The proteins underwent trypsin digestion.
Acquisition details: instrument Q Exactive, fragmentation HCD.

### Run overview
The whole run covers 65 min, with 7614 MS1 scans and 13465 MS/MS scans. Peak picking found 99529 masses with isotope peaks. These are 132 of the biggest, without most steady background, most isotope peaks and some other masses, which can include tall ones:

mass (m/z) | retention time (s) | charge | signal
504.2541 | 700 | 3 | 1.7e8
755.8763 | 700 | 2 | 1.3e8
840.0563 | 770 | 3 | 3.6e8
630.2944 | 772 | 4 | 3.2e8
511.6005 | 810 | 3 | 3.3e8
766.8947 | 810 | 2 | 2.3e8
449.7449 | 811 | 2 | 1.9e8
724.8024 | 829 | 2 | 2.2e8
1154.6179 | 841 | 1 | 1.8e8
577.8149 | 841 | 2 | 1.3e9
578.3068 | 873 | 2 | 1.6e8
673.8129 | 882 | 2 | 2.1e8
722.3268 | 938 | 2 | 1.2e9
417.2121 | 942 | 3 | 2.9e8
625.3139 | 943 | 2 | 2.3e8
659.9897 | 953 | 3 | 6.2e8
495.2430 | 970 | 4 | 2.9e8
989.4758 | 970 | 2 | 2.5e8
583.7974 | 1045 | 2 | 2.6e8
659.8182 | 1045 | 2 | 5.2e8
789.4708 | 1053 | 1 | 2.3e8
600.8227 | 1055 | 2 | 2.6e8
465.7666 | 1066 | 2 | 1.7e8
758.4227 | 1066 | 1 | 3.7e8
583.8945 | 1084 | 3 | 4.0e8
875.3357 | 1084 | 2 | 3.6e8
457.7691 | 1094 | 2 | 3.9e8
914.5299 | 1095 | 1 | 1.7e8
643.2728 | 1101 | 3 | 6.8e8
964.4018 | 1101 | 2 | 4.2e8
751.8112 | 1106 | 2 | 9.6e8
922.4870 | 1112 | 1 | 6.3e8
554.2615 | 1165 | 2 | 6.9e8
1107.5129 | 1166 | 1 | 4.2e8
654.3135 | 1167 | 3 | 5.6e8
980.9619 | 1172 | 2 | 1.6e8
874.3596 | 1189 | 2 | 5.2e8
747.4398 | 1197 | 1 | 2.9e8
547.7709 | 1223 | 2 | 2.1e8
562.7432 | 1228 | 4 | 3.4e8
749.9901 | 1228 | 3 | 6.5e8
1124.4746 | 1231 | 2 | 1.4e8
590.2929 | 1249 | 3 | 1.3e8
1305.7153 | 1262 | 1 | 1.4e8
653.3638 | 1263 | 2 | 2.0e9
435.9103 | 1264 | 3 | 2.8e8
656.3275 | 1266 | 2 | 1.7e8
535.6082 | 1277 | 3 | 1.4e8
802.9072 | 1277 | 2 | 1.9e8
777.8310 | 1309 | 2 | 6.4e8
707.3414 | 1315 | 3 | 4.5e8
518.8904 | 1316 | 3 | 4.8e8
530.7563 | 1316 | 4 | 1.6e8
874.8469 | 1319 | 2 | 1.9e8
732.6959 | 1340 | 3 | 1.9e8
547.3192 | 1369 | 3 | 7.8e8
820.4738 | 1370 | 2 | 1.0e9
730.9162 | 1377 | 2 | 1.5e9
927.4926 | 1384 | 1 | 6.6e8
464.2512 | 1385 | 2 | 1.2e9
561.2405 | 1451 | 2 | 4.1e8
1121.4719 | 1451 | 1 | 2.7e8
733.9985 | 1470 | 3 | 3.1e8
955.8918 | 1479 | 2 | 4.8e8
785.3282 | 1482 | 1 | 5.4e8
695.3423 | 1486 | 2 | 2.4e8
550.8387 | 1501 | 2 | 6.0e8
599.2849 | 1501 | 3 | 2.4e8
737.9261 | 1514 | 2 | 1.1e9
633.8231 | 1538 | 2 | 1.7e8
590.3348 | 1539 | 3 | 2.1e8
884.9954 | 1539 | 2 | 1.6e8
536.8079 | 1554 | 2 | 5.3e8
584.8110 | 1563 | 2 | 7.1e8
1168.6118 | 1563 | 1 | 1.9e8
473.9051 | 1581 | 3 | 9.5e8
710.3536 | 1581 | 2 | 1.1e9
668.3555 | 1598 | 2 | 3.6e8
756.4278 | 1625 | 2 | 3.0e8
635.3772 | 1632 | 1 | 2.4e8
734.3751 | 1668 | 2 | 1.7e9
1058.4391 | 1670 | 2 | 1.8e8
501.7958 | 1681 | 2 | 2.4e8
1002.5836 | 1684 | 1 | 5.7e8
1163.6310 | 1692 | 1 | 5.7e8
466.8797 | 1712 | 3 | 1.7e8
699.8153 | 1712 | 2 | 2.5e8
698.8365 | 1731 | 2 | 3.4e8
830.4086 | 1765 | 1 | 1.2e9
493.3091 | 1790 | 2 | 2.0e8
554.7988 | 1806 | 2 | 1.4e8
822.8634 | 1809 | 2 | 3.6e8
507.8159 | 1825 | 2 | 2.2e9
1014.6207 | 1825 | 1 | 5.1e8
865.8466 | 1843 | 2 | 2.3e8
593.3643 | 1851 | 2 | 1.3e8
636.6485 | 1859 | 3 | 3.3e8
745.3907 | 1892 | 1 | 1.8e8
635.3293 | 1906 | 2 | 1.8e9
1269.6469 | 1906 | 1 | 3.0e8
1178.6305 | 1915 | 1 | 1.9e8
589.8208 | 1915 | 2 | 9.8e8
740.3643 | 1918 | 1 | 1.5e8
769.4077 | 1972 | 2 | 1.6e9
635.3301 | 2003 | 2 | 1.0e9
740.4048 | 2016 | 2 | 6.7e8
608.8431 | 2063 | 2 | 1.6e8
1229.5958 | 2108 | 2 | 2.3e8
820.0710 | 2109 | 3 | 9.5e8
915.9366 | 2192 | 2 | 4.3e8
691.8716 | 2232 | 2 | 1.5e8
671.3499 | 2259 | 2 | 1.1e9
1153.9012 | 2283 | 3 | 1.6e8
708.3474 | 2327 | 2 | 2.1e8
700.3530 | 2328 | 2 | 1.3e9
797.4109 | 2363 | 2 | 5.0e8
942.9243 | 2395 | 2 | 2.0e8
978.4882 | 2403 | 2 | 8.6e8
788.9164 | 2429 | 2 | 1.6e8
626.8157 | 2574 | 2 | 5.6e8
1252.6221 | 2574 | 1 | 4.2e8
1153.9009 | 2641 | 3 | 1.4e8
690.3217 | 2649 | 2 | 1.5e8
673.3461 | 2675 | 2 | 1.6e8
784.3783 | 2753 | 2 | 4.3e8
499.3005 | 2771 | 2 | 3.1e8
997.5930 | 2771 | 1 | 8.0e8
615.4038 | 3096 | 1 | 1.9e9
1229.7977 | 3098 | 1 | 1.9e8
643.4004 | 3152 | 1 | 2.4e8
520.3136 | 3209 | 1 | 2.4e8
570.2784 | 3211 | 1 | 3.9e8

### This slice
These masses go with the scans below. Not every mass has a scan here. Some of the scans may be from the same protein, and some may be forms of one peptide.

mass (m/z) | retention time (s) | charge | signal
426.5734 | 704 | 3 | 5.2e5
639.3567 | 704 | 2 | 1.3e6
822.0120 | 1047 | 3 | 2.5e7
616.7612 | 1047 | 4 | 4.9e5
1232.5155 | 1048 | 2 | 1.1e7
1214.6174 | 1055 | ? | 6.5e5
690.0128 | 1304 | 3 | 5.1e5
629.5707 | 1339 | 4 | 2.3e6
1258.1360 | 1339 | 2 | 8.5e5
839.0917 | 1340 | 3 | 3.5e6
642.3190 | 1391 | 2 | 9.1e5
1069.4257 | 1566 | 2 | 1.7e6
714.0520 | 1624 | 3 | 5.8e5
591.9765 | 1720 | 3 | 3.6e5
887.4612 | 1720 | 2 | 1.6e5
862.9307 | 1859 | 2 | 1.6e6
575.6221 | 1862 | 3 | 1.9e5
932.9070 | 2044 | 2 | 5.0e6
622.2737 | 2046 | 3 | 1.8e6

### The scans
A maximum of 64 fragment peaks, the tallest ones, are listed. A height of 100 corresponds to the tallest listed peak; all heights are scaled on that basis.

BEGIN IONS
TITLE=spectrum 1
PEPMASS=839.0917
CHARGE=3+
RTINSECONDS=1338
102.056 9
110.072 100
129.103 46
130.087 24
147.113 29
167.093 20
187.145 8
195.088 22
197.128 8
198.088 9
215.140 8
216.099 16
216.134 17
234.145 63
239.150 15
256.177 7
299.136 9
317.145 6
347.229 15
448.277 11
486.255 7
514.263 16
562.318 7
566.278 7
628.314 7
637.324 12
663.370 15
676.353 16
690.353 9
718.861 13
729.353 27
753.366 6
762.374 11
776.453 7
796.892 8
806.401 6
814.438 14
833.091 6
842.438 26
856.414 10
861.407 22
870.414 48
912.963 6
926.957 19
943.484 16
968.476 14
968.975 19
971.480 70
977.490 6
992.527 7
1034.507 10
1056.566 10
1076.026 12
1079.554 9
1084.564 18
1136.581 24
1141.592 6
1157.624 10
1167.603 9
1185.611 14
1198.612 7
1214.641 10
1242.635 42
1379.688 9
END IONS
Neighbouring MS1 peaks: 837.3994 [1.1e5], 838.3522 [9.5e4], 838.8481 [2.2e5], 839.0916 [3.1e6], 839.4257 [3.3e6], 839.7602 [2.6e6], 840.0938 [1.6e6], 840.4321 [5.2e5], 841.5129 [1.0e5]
Ion assignments: 147.113 [y1+ +K], 234.145 [y2+ +S], 347.229 [y3+ +L], 448.277 [y4+ +T], 562.318 [y5+ +N], 663.370 [y6+ +T], 776.453 [y7+ +I], 992.527 [y9+ +SE], 1079.554 [y10+ +S], 1136.581 [y11+ +G], 637.324 [y12++ +H], 256.177 [b2+ +VR], 514.263 [b4+ +EE], 729.353 [b7+ +GTG], 842.438 [b8+ +L], 971.480 [b9+ +E], 1084.564 [b10+ +L], 1185.611 [b11+ +T], 1242.635 [b12+ +G], 1379.688 [b13+ +H], 690.353 [b13++], 718.861 [b14++ +G], 762.374 [b15++ +S], 870.414 [b17++ +SE], 926.957 [b18++ +I], 977.490 [b19++ +T], 1034.507 [b20++ +N], 129.103 [y1-H2O+], 130.087 [y1-NH3+], 216.134 [y2-H2O+], 628.314 [y12-H2O++], 239.150 [b2-NH3+], 1167.603 [b11-H2O+], 753.366 [b15-H2O++], 796.892 [b16-H2O++], 861.407 [b17-H2O++], 968.476 [b19-H2O++], 968.975 [b19-NH3++], 1076.026 [b21-H2O++], 814.438 [a8+], 943.484 [a9+], 1056.566 [a10+], 1157.624 [a11+], 1214.641 [a12+], 833.091 [prec-H2O+++], 167.093 [internal-GH-CO], 187.145 [internal-LT-CO], 195.088 [internal-GH], 197.128 [internal-LT-H2O], 198.088 [internal-TN-H2O], 215.140 [internal-LT], 216.099 [internal-TN], 299.136 [internal-TNT-H2O], 317.145 [internal-TNT], 102.056 [imm E], 110.072 [imm H]
Interpretation: VREEGTGLELTGHGSSEITNTLSK
Confidence in the match: 0.99

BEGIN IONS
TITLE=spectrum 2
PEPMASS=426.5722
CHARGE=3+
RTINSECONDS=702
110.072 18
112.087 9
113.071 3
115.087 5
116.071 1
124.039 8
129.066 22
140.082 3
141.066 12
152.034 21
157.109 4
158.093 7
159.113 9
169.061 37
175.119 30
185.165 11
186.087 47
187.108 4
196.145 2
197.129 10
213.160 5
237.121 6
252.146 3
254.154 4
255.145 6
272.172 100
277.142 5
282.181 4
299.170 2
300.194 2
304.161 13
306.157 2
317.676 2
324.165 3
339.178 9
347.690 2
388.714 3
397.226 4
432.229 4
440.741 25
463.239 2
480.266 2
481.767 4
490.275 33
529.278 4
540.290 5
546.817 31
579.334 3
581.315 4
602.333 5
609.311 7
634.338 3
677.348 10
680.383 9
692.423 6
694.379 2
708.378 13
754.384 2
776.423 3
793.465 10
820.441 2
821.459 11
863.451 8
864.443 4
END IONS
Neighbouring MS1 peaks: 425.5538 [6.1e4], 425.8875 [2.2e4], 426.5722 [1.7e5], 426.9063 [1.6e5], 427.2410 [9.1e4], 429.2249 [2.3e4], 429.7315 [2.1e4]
Ion assignments: 175.119 [y1+ +R], 272.172 [y2+ +P], 694.379 [y5+ +HRE], 347.690 [y5++], 397.226 [y6++ +V], 440.741 [y7++ +S], 490.275 [y8++ +V], 546.817 [y9++ +I], 186.087 [b2+ +GQ], 299.170 [b3+ +I], 157.109 [y1-H2O+], 255.145 [y2-NH3+], 540.290 [y4-NH3+], 677.348 [y5-NH3+], 339.178 [y5-NH3++], 776.423 [y6-NH3+], 388.714 [y6-NH3++], 863.451 [y7-NH3+], 432.229 [y7-NH3++], 481.767 [y8-NH3++], 602.333 [y10-NH3++], 169.061 [b2-NH3+], 158.093 [a2+], 159.113 [internal-VS-CO], 185.165 [internal-IV-CO], 187.108 [internal-VS], 213.160 [internal-IV], 282.181 [internal-IVS-H2O], 300.194 [internal-IVS], 306.157 [internal-SVH-H2O], 324.165 [internal-SVH], 480.266 [internal-SVHR], 110.072 [imm H], 112.087 [imm R-NH3]
Interpretation: GQIVSVHREPR
Confidence in the match: 0.99

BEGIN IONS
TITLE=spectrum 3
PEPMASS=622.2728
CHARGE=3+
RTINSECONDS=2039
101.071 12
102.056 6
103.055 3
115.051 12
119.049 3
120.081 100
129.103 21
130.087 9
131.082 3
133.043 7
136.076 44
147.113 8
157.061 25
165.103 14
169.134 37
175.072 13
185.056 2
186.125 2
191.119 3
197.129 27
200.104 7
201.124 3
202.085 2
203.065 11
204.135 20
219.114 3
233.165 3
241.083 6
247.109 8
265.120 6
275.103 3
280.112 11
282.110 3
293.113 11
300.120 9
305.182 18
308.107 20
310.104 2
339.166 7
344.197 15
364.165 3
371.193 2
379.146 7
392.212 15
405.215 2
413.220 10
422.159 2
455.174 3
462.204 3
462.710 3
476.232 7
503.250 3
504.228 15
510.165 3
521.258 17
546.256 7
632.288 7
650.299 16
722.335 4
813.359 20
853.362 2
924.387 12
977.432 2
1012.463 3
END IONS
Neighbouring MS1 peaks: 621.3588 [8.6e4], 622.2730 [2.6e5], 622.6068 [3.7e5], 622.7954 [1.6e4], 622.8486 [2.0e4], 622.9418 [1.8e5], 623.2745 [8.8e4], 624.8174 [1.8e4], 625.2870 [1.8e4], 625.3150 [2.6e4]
Ion assignments: 147.113 [y1+ +K], 204.135 [y2+ +G], 305.182 [y3+ +T], 392.212 [y4+ +S], 521.258 [y5+ +E], 650.299 [y6+ +E], 813.359 [y7+ +Y], 1012.463 [y9+ +AQ], 203.065 [b2+ +SD], 300.120 [b3+ +P], 546.256 [b5+ +VF], 853.362 [b7+ +C[+57.0215]F], 924.387 [b8+ +A], 129.103 [y1-H2O+], 130.087 [y1-NH3+], 186.125 [y2-H2O+], 503.250 [y5-H2O+], 504.228 [y5-NH3+], 632.288 [y6-H2O+], 462.204 [y8-H2O++], 462.710 [y8-NH3++], 185.056 [b2-H2O+], 282.110 [b3-H2O+], 175.072 [a2+], 169.134 [internal-PV-CO], 191.119 [internal-FA-CO], 197.129 [internal-PV], 200.104 [internal-AQ], 219.114 [internal-FA], 265.120 [internal-YE-CO], 275.103 [internal-YE-H2O], 280.112 [internal-FC[+57.0215]-CO], 293.113 [internal-YE], 308.107 [internal-FC[+57.0215]], 344.197 [internal-PVF], 379.146 [internal-C[+57.0215]FA], 422.159 [internal-YEE], 455.174 [internal-FC[+57.0215]F], 722.335 [internal-PVFC[+57.0215]FA], 101.071 [imm Q], 102.056 [imm E], 120.081 [imm F], 133.043 [imm C(cam)], 136.076 [imm Y]
Interpretation: SDPVFC[+57.0215]FAQYEESTGK
Confidence in the match: 0.99

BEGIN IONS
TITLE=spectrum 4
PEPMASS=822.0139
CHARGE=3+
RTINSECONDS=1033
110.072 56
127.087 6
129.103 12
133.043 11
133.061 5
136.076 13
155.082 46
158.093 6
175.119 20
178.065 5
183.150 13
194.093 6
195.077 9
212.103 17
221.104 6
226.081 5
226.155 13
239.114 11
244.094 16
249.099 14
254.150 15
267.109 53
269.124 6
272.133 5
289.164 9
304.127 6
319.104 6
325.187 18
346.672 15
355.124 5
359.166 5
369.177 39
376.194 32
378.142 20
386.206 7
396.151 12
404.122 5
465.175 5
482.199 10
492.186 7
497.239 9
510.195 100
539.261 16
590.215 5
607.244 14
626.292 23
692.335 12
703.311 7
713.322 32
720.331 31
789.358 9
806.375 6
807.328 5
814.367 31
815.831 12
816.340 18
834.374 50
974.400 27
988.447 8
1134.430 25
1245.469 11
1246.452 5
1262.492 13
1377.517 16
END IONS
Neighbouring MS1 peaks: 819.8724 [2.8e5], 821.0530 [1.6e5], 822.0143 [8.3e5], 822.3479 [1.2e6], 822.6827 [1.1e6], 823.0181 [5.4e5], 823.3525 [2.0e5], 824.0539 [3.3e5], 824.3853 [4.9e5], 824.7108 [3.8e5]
Ion assignments: 175.119 [y1+ +R], 289.164 [y2+ +N], 376.194 [y3+ +S], 539.261 [y4+ +Y], 626.292 [y5+ +S], 713.322 [y6+ +S], 814.367 [y7+ +T], 974.400 [y8+ +C[+57.0215]], 1134.430 [y9+ +C[+57.0215]], 1262.492 [y10+ +Q], 1377.517 [y11+ +D], 815.831 [y14++ +PGV], 267.109 [b2+ +HE], 396.151 [b3+ +E], 510.195 [b4+ +N], 607.244 [b5+ +P], 304.127 [b5++], 720.331 [b6+ +I], 834.374 [b7+ +N], 988.447 [b9+ +PG], 158.093 [y1-NH3+], 272.133 [y2-NH3+], 359.166 [y3-NH3+], 1245.469 [y10-NH3+], 807.328 [y14-NH3++], 249.099 [b2-H2O+], 378.142 [b3-H2O+], 492.186 [b4-H2O+], 590.215 [b5-NH3+], 703.311 [b6-NH3+], 239.114 [a2+], 482.199 [a4+], 692.335 [a6+], 806.375 [a7+], 816.340 [prec-NH3+++], 127.087 [internal-PG-CO], 155.082 [internal-PG], 212.103 [internal-NP], 226.081 [internal-EN-H2O], 244.094 [internal-EN], 254.150 [internal-PGV], 269.124 [internal-NPG], 325.187 [internal-NPI], 369.177 [internal-PGVD], 404.122 [internal-DQC[+57.0215]], 497.239 [internal-PGVDQ], 110.072 [imm H], 133.043 [imm C(cam)], 136.076 [imm Y]
Interpretation: HEENPINPGVDQC[+57.0215]C[+57.0215]TSSYSNR
Confidence in the match: 0.99

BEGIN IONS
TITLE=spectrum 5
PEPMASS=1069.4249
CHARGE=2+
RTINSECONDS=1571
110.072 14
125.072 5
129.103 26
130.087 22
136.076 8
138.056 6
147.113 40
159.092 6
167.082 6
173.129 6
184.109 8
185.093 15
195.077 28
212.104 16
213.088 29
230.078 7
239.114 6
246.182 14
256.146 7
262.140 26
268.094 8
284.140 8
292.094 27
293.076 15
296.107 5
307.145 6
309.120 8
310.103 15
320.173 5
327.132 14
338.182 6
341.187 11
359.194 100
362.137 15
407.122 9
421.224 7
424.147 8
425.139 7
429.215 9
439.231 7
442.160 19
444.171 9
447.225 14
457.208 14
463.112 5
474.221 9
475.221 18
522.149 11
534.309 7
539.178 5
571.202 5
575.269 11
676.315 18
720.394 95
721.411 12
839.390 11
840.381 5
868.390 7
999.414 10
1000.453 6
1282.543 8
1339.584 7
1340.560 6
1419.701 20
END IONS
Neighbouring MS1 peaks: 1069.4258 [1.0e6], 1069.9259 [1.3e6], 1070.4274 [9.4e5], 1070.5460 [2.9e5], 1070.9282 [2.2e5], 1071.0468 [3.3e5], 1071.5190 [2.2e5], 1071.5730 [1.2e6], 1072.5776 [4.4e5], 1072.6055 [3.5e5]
Ion assignments: 147.113 [y1+ +K], 262.140 [y2+ +D], 359.194 [y3+ +P], 474.221 [y4+ +D], 575.269 [y5+ +T], 676.315 [y6+ +T], 999.414 [y8+ +C[+57.0215]Y], 1282.543 [y10+ +PW], 212.104 [b2+ +NP], 327.132 [b3+ +D], 129.103 [y1-H2O+], 130.087 [y1-NH3+], 195.077 [b2-NH3+], 309.120 [b3-H2O+], 310.103 [b3-NH3+], 424.147 [b4-NH3+], 539.178 [b5-NH3+], 184.109 [a2+], 185.093 [internal-PD-CO], 213.088 [internal-PD], 230.078 [internal-DN], 256.146 [internal-PW-CO], 284.140 [internal-PW], 442.160 [internal-PDND], 444.171 [internal-PWC[+57.0215]], 571.202 [internal-PDNDE], 136.076 [imm Y], 159.092 [imm W]
Interpretation: NPDNDENGPWC[+57.0215]YTTDPDK
Confidence in the match: 0.99

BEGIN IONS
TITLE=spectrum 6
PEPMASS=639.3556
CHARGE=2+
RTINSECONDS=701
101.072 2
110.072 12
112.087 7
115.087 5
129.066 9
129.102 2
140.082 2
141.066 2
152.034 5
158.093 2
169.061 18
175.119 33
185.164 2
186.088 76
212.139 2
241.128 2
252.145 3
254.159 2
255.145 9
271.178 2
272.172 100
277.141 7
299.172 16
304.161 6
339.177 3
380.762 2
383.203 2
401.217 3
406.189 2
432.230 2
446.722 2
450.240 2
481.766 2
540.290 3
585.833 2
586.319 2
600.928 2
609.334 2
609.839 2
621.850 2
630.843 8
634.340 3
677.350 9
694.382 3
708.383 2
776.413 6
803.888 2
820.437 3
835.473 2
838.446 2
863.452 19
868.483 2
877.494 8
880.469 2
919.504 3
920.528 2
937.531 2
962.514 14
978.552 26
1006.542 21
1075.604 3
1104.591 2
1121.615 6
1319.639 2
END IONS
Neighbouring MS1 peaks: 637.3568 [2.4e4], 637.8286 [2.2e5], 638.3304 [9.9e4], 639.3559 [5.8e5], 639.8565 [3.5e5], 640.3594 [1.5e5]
Same neutral mass as scan 2, in a different charge state and at about the same time. The peaks in common include scan 2's b2+, b3+, y1+, y2+ and y5+.
Ion assignments: 175.119 [y1+ +R], 272.172 [y2+ +P], 401.217 [y3+ +E], 694.382 [y5+ +HR], 880.469 [y7+ +SV], 186.088 [b2+ +GQ], 299.172 [b3+ +I], 877.494 [b8+], 1006.542 [b9+ +E], 254.159 [y2-H2O+], 255.145 [y2-NH3+], 383.203 [y3-H2O+], 540.290 [y4-NH3+], 677.350 [y5-NH3+], 339.177 [y5-NH3++], 776.413 [y6-NH3+], 863.452 [y7-NH3+], 432.230 [y7-NH3++], 962.514 [y8-NH3+], 481.766 [y8-NH3++], 1075.604 [y9-NH3+], 169.061 [b2-NH3+], 158.093 [a2+], 271.178 [a3+], 978.552 [a9+], 630.843 [prec-NH3++], 101.072 [imm Q], 110.072 [imm H], 112.087 [imm R-NH3]
Interpretation: GQIVSVHREPR
Confidence in the match: 0.99

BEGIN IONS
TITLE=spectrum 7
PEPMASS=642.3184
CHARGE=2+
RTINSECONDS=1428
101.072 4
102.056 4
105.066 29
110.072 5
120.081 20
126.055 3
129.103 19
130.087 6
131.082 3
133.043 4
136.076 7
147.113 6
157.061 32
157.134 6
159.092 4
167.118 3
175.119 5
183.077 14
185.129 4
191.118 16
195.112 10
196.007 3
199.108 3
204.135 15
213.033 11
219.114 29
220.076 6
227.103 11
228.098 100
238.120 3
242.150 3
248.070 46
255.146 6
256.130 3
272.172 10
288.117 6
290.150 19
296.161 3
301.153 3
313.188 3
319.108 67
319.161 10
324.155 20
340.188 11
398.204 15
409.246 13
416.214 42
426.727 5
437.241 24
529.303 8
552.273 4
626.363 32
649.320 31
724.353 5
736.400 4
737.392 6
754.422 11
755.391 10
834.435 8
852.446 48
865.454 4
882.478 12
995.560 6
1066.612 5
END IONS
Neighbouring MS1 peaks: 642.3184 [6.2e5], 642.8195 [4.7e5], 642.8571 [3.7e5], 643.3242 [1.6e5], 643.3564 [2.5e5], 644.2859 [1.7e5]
Ion assignments: 147.113 [y1+ +K], 204.135 [y2+ +G], 319.161 [y3+ +N[+0.9840]], 416.214 [y4+ +P], 529.303 [y5+ +L], 755.391 [y7+ +PE], 852.446 [y8+ +P], 426.727 [y8++], 248.070 [b2+ +SC[+57.0215]], 319.108 [b3+ +A], 129.103 [y1-H2O+], 130.087 [y1-NH3+], 301.153 [y3-H2O+], 398.204 [y4-H2O+], 834.435 [y8-H2O+], 220.076 [a2+], 324.155 [internal-PPE], 340.188 [internal-PEL], 437.241 [internal-LPPE], 649.320 [internal-PPELPN[+0.9840]], 102.056 [imm E], 133.043 [imm C(cam)]
Interpretation: SC[+57.0215]ALPPELPN[+0.9840]GK
Confidence in the match: 0.99

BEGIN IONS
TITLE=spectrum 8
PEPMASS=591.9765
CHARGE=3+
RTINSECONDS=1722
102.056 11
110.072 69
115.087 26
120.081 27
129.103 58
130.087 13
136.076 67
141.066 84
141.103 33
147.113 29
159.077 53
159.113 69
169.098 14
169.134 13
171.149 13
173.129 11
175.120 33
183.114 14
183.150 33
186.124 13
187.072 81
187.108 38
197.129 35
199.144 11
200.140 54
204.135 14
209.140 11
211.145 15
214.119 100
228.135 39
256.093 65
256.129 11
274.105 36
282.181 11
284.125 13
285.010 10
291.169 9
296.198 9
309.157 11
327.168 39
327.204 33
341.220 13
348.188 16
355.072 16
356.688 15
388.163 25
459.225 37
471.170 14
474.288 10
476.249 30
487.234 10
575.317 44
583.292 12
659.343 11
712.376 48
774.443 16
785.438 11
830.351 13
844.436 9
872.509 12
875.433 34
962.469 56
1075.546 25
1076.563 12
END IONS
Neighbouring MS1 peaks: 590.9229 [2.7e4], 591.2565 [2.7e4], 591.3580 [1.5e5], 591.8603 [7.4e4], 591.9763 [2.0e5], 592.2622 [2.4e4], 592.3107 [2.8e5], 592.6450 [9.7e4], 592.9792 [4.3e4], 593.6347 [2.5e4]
Ion assignments: 147.113 [y1+ +K], 204.135 [y2+ +G], 291.169 [y3+ +S], 348.188 [y4+ +G], 476.249 [y5+ +Q], 575.317 [y6+ +V], 712.376 [y7+ +H], 356.688 [y7++], 875.433 [y8+ +Y], 962.469 [y9+ +S], 1075.546 [y10+ +L], 187.072 [b2+ +AD], 274.105 [b3+ +S], 129.103 [y1-H2O+], 130.087 [y1-NH3+], 186.124 [y2-H2O+], 187.108 [y2-NH3+], 459.225 [y5-NH3+], 256.093 [b3-H2O+], 159.077 [a2+], 171.149 [internal-VV-CO], 199.144 [internal-VV], 200.140 [internal-NL-CO], 214.119 [internal-VN], 228.135 [internal-NL], 327.204 [internal-VNL], 341.220 [internal-NLL], 388.163 [internal-SYH], 487.234 [internal-SYHV], 110.072 [imm H], 136.076 [imm Y]
Interpretation: ADSVVNLLSYHVQGSGK
Confidence in the match: 0.99

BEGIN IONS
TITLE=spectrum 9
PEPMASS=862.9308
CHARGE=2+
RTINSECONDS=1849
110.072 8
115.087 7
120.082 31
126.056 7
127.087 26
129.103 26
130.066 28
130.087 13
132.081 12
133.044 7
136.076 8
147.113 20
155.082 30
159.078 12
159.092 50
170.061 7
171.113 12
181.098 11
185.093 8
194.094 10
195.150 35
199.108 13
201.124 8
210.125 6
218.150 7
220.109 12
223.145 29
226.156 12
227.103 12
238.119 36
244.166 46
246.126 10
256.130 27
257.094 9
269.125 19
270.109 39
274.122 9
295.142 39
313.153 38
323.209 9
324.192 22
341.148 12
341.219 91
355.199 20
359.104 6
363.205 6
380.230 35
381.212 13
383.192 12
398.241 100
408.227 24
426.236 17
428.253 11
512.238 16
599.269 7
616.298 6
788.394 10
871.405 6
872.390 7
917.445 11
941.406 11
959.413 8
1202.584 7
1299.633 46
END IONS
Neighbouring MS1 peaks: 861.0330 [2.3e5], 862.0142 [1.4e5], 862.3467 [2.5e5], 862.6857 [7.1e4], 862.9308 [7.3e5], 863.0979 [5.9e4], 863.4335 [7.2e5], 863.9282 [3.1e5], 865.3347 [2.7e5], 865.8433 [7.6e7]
Ion assignments: 147.113 [y1+ +K], 244.166 [y2+ +P], 341.219 [y3+ +P], 428.253 [y4+ +S], 788.394 [y7+ +SC[+57.0215]L], 917.445 [y8+ +E], 1202.584 [y11+ +GDI], 1299.633 [y12+ +P], 155.082 [b2+ +GP], 256.130 [b3+ +T], 313.153 [b4+ +G], 426.236 [b5+ +I], 129.103 [y1-H2O+], 130.087 [y1-NH3+], 226.156 [y2-H2O+], 323.209 [y3-H2O+], 324.192 [y3-NH3+], 238.119 [b3-H2O+], 295.142 [b4-H2O+], 408.227 [b5-H2O+], 127.087 [a2+], 398.241 [a5+], 159.078 [internal-TG], 171.113 [internal-GI], 181.098 [internal-PT-H2O], 185.093 [internal-SP], 199.108 [internal-PT], 201.124 [internal-LS], 246.126 [internal-C[+57.0215]L-CO], 270.109 [internal-PGD], 274.122 [internal-C[+57.0215]L], 383.192 [internal-IPGD], 512.238 [internal-PGDIE], 599.269 [internal-PGDIES], 133.044 [imm C(cam)]
Interpretation: GPTGIPGDIESC[+57.0215]LSPPK
Confidence in the match: 0.99

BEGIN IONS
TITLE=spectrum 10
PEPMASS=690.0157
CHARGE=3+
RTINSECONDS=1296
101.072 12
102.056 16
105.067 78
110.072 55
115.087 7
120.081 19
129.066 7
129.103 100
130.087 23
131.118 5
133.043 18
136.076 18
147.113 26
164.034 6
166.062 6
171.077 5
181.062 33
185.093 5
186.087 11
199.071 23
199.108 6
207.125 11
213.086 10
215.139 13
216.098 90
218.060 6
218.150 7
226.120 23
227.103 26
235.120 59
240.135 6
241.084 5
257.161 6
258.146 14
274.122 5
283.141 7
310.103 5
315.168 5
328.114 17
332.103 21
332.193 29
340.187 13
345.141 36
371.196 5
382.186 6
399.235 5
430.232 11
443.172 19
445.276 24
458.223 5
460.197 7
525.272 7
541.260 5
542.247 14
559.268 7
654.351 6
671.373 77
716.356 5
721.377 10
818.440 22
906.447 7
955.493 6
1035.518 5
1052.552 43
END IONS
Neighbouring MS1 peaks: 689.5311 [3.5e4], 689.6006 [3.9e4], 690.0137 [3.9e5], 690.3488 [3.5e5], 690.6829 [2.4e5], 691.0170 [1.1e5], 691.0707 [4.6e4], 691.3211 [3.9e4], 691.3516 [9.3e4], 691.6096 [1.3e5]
Ion assignments: 147.113 [y1+ +K], 332.193 [y3+ +GQ], 445.276 [y4+ +I], 671.373 [y6+ +PE], 818.440 [y7+ +F], 955.493 [y8+ +H], 1052.552 [y9+ +P], 216.098 [b2+ +SQ], 345.141 [b3+ +E], 458.223 [b4+ +L], 129.103 [y1-H2O+], 130.087 [y1-NH3+], 257.161 [y2-H2O+], 258.146 [y2-NH3+], 315.168 [y3-NH3+], 654.351 [y6-NH3+], 1035.518 [y9-NH3+], 199.071 [b2-NH3+], 328.114 [b3-NH3+], 430.232 [a4+], 186.087 [internal-GQ], 199.108 [internal-PE-CO], 207.125 [internal-PH-CO], 218.060 [internal-C[+57.0215]G], 227.103 [internal-PE], 235.120 [internal-PH], 274.122 [internal-LC[+57.0215]], 332.103 [internal-C[+57.0215]GN], 340.187 [internal-PEI], 382.186 [internal-PHF], 399.235 [internal-GNKV], 460.197 [internal-C[+57.0215]GNK], 101.072 [imm Q], 102.056 [imm E], 110.072 [imm H], 120.081 [imm F], 133.043 [imm C(cam)]
Interpretation: SQELC[+57.0215]GNKVPHFPEIGQK
Confidence in the match: 0.99

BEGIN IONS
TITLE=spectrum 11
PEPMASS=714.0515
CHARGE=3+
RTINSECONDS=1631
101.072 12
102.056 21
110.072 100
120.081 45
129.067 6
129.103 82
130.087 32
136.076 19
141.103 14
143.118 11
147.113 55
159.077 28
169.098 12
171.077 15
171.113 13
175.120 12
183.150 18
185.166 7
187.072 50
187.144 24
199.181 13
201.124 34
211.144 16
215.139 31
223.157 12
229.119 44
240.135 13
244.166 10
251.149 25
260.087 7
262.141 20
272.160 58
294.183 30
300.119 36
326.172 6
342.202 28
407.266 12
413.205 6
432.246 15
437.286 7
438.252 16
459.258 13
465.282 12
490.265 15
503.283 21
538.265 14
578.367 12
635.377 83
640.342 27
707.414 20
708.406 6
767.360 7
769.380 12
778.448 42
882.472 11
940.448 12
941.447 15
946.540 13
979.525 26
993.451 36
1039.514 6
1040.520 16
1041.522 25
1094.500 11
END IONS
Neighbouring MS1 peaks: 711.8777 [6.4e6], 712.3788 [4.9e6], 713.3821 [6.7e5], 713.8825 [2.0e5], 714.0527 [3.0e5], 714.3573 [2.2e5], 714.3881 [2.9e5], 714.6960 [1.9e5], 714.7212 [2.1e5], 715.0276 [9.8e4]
Ion assignments: 147.113 [y1+ +K], 262.141 [y2+ +D], 432.246 [y4+ +GL], 503.283 [y5+ +A], 640.342 [y6+ +H], 769.380 [y7+ +E], 882.472 [y8+ +L], 979.525 [y9+ +P], 490.265 [y9++], 215.139 [b2+ +TL], 465.282 [b4+ +LH], 578.367 [b5+ +L], 707.414 [b6+ +E], 778.448 [b7+ +A], 438.252 [b8++ +P], 946.540 [b9+ +A], 129.103 [y1-H2O+], 130.087 [y1-NH3+], 187.144 [a2+], 437.286 [a4+], 240.135 [internal-APA], 102.056 [imm E], 110.072 [imm H]
Interpretation: TLLHLEAPAAGSPLEHAGLDK
Confidence in the match: 0.99

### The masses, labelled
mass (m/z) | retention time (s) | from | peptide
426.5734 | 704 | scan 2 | GQIVSVHREPR
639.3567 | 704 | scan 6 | GQIVSVHREPR
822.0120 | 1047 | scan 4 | HEENPINPGVDQC[+57.0215]C[+57.0215]TSSYSNR
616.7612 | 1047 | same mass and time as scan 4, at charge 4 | HEENPINPGVDQC[+57.0215]C[+57.0215]TSSYSNR
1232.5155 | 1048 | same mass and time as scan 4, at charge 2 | HEENPINPGVDQC[+57.0215]C[+57.0215]TSSYSNR
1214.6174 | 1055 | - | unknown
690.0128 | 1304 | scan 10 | SQELC[+57.0215]GNKVPHFPEIGQK
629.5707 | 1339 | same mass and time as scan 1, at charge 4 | VREEGTGLELTGHGSSEITNTLSK
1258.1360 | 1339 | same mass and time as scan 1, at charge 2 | VREEGTGLELTGHGSSEITNTLSK
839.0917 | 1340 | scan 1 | VREEGTGLELTGHGSSEITNTLSK
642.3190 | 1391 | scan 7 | SC[+57.0215]ALPPELPN[+0.9840]GK
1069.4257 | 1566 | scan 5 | NPDNDENGPWC[+57.0215]YTTDPDK
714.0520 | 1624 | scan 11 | TLLHLEAPAAGSPLEHAGLDK
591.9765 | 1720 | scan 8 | ADSVVNLLSYHVQGSGK
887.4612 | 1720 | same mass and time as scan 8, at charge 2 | ADSVVNLLSYHVQGSGK
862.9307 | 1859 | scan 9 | GPTGIPGDIESC[+57.0215]LSPPK
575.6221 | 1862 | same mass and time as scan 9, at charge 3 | GPTGIPGDIESC[+57.0215]LSPPK
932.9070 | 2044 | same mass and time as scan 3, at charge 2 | SDPVFC[+57.0215]FAQYEESTGK
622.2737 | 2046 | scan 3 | SDPVFC[+57.0215]FAQYEESTGK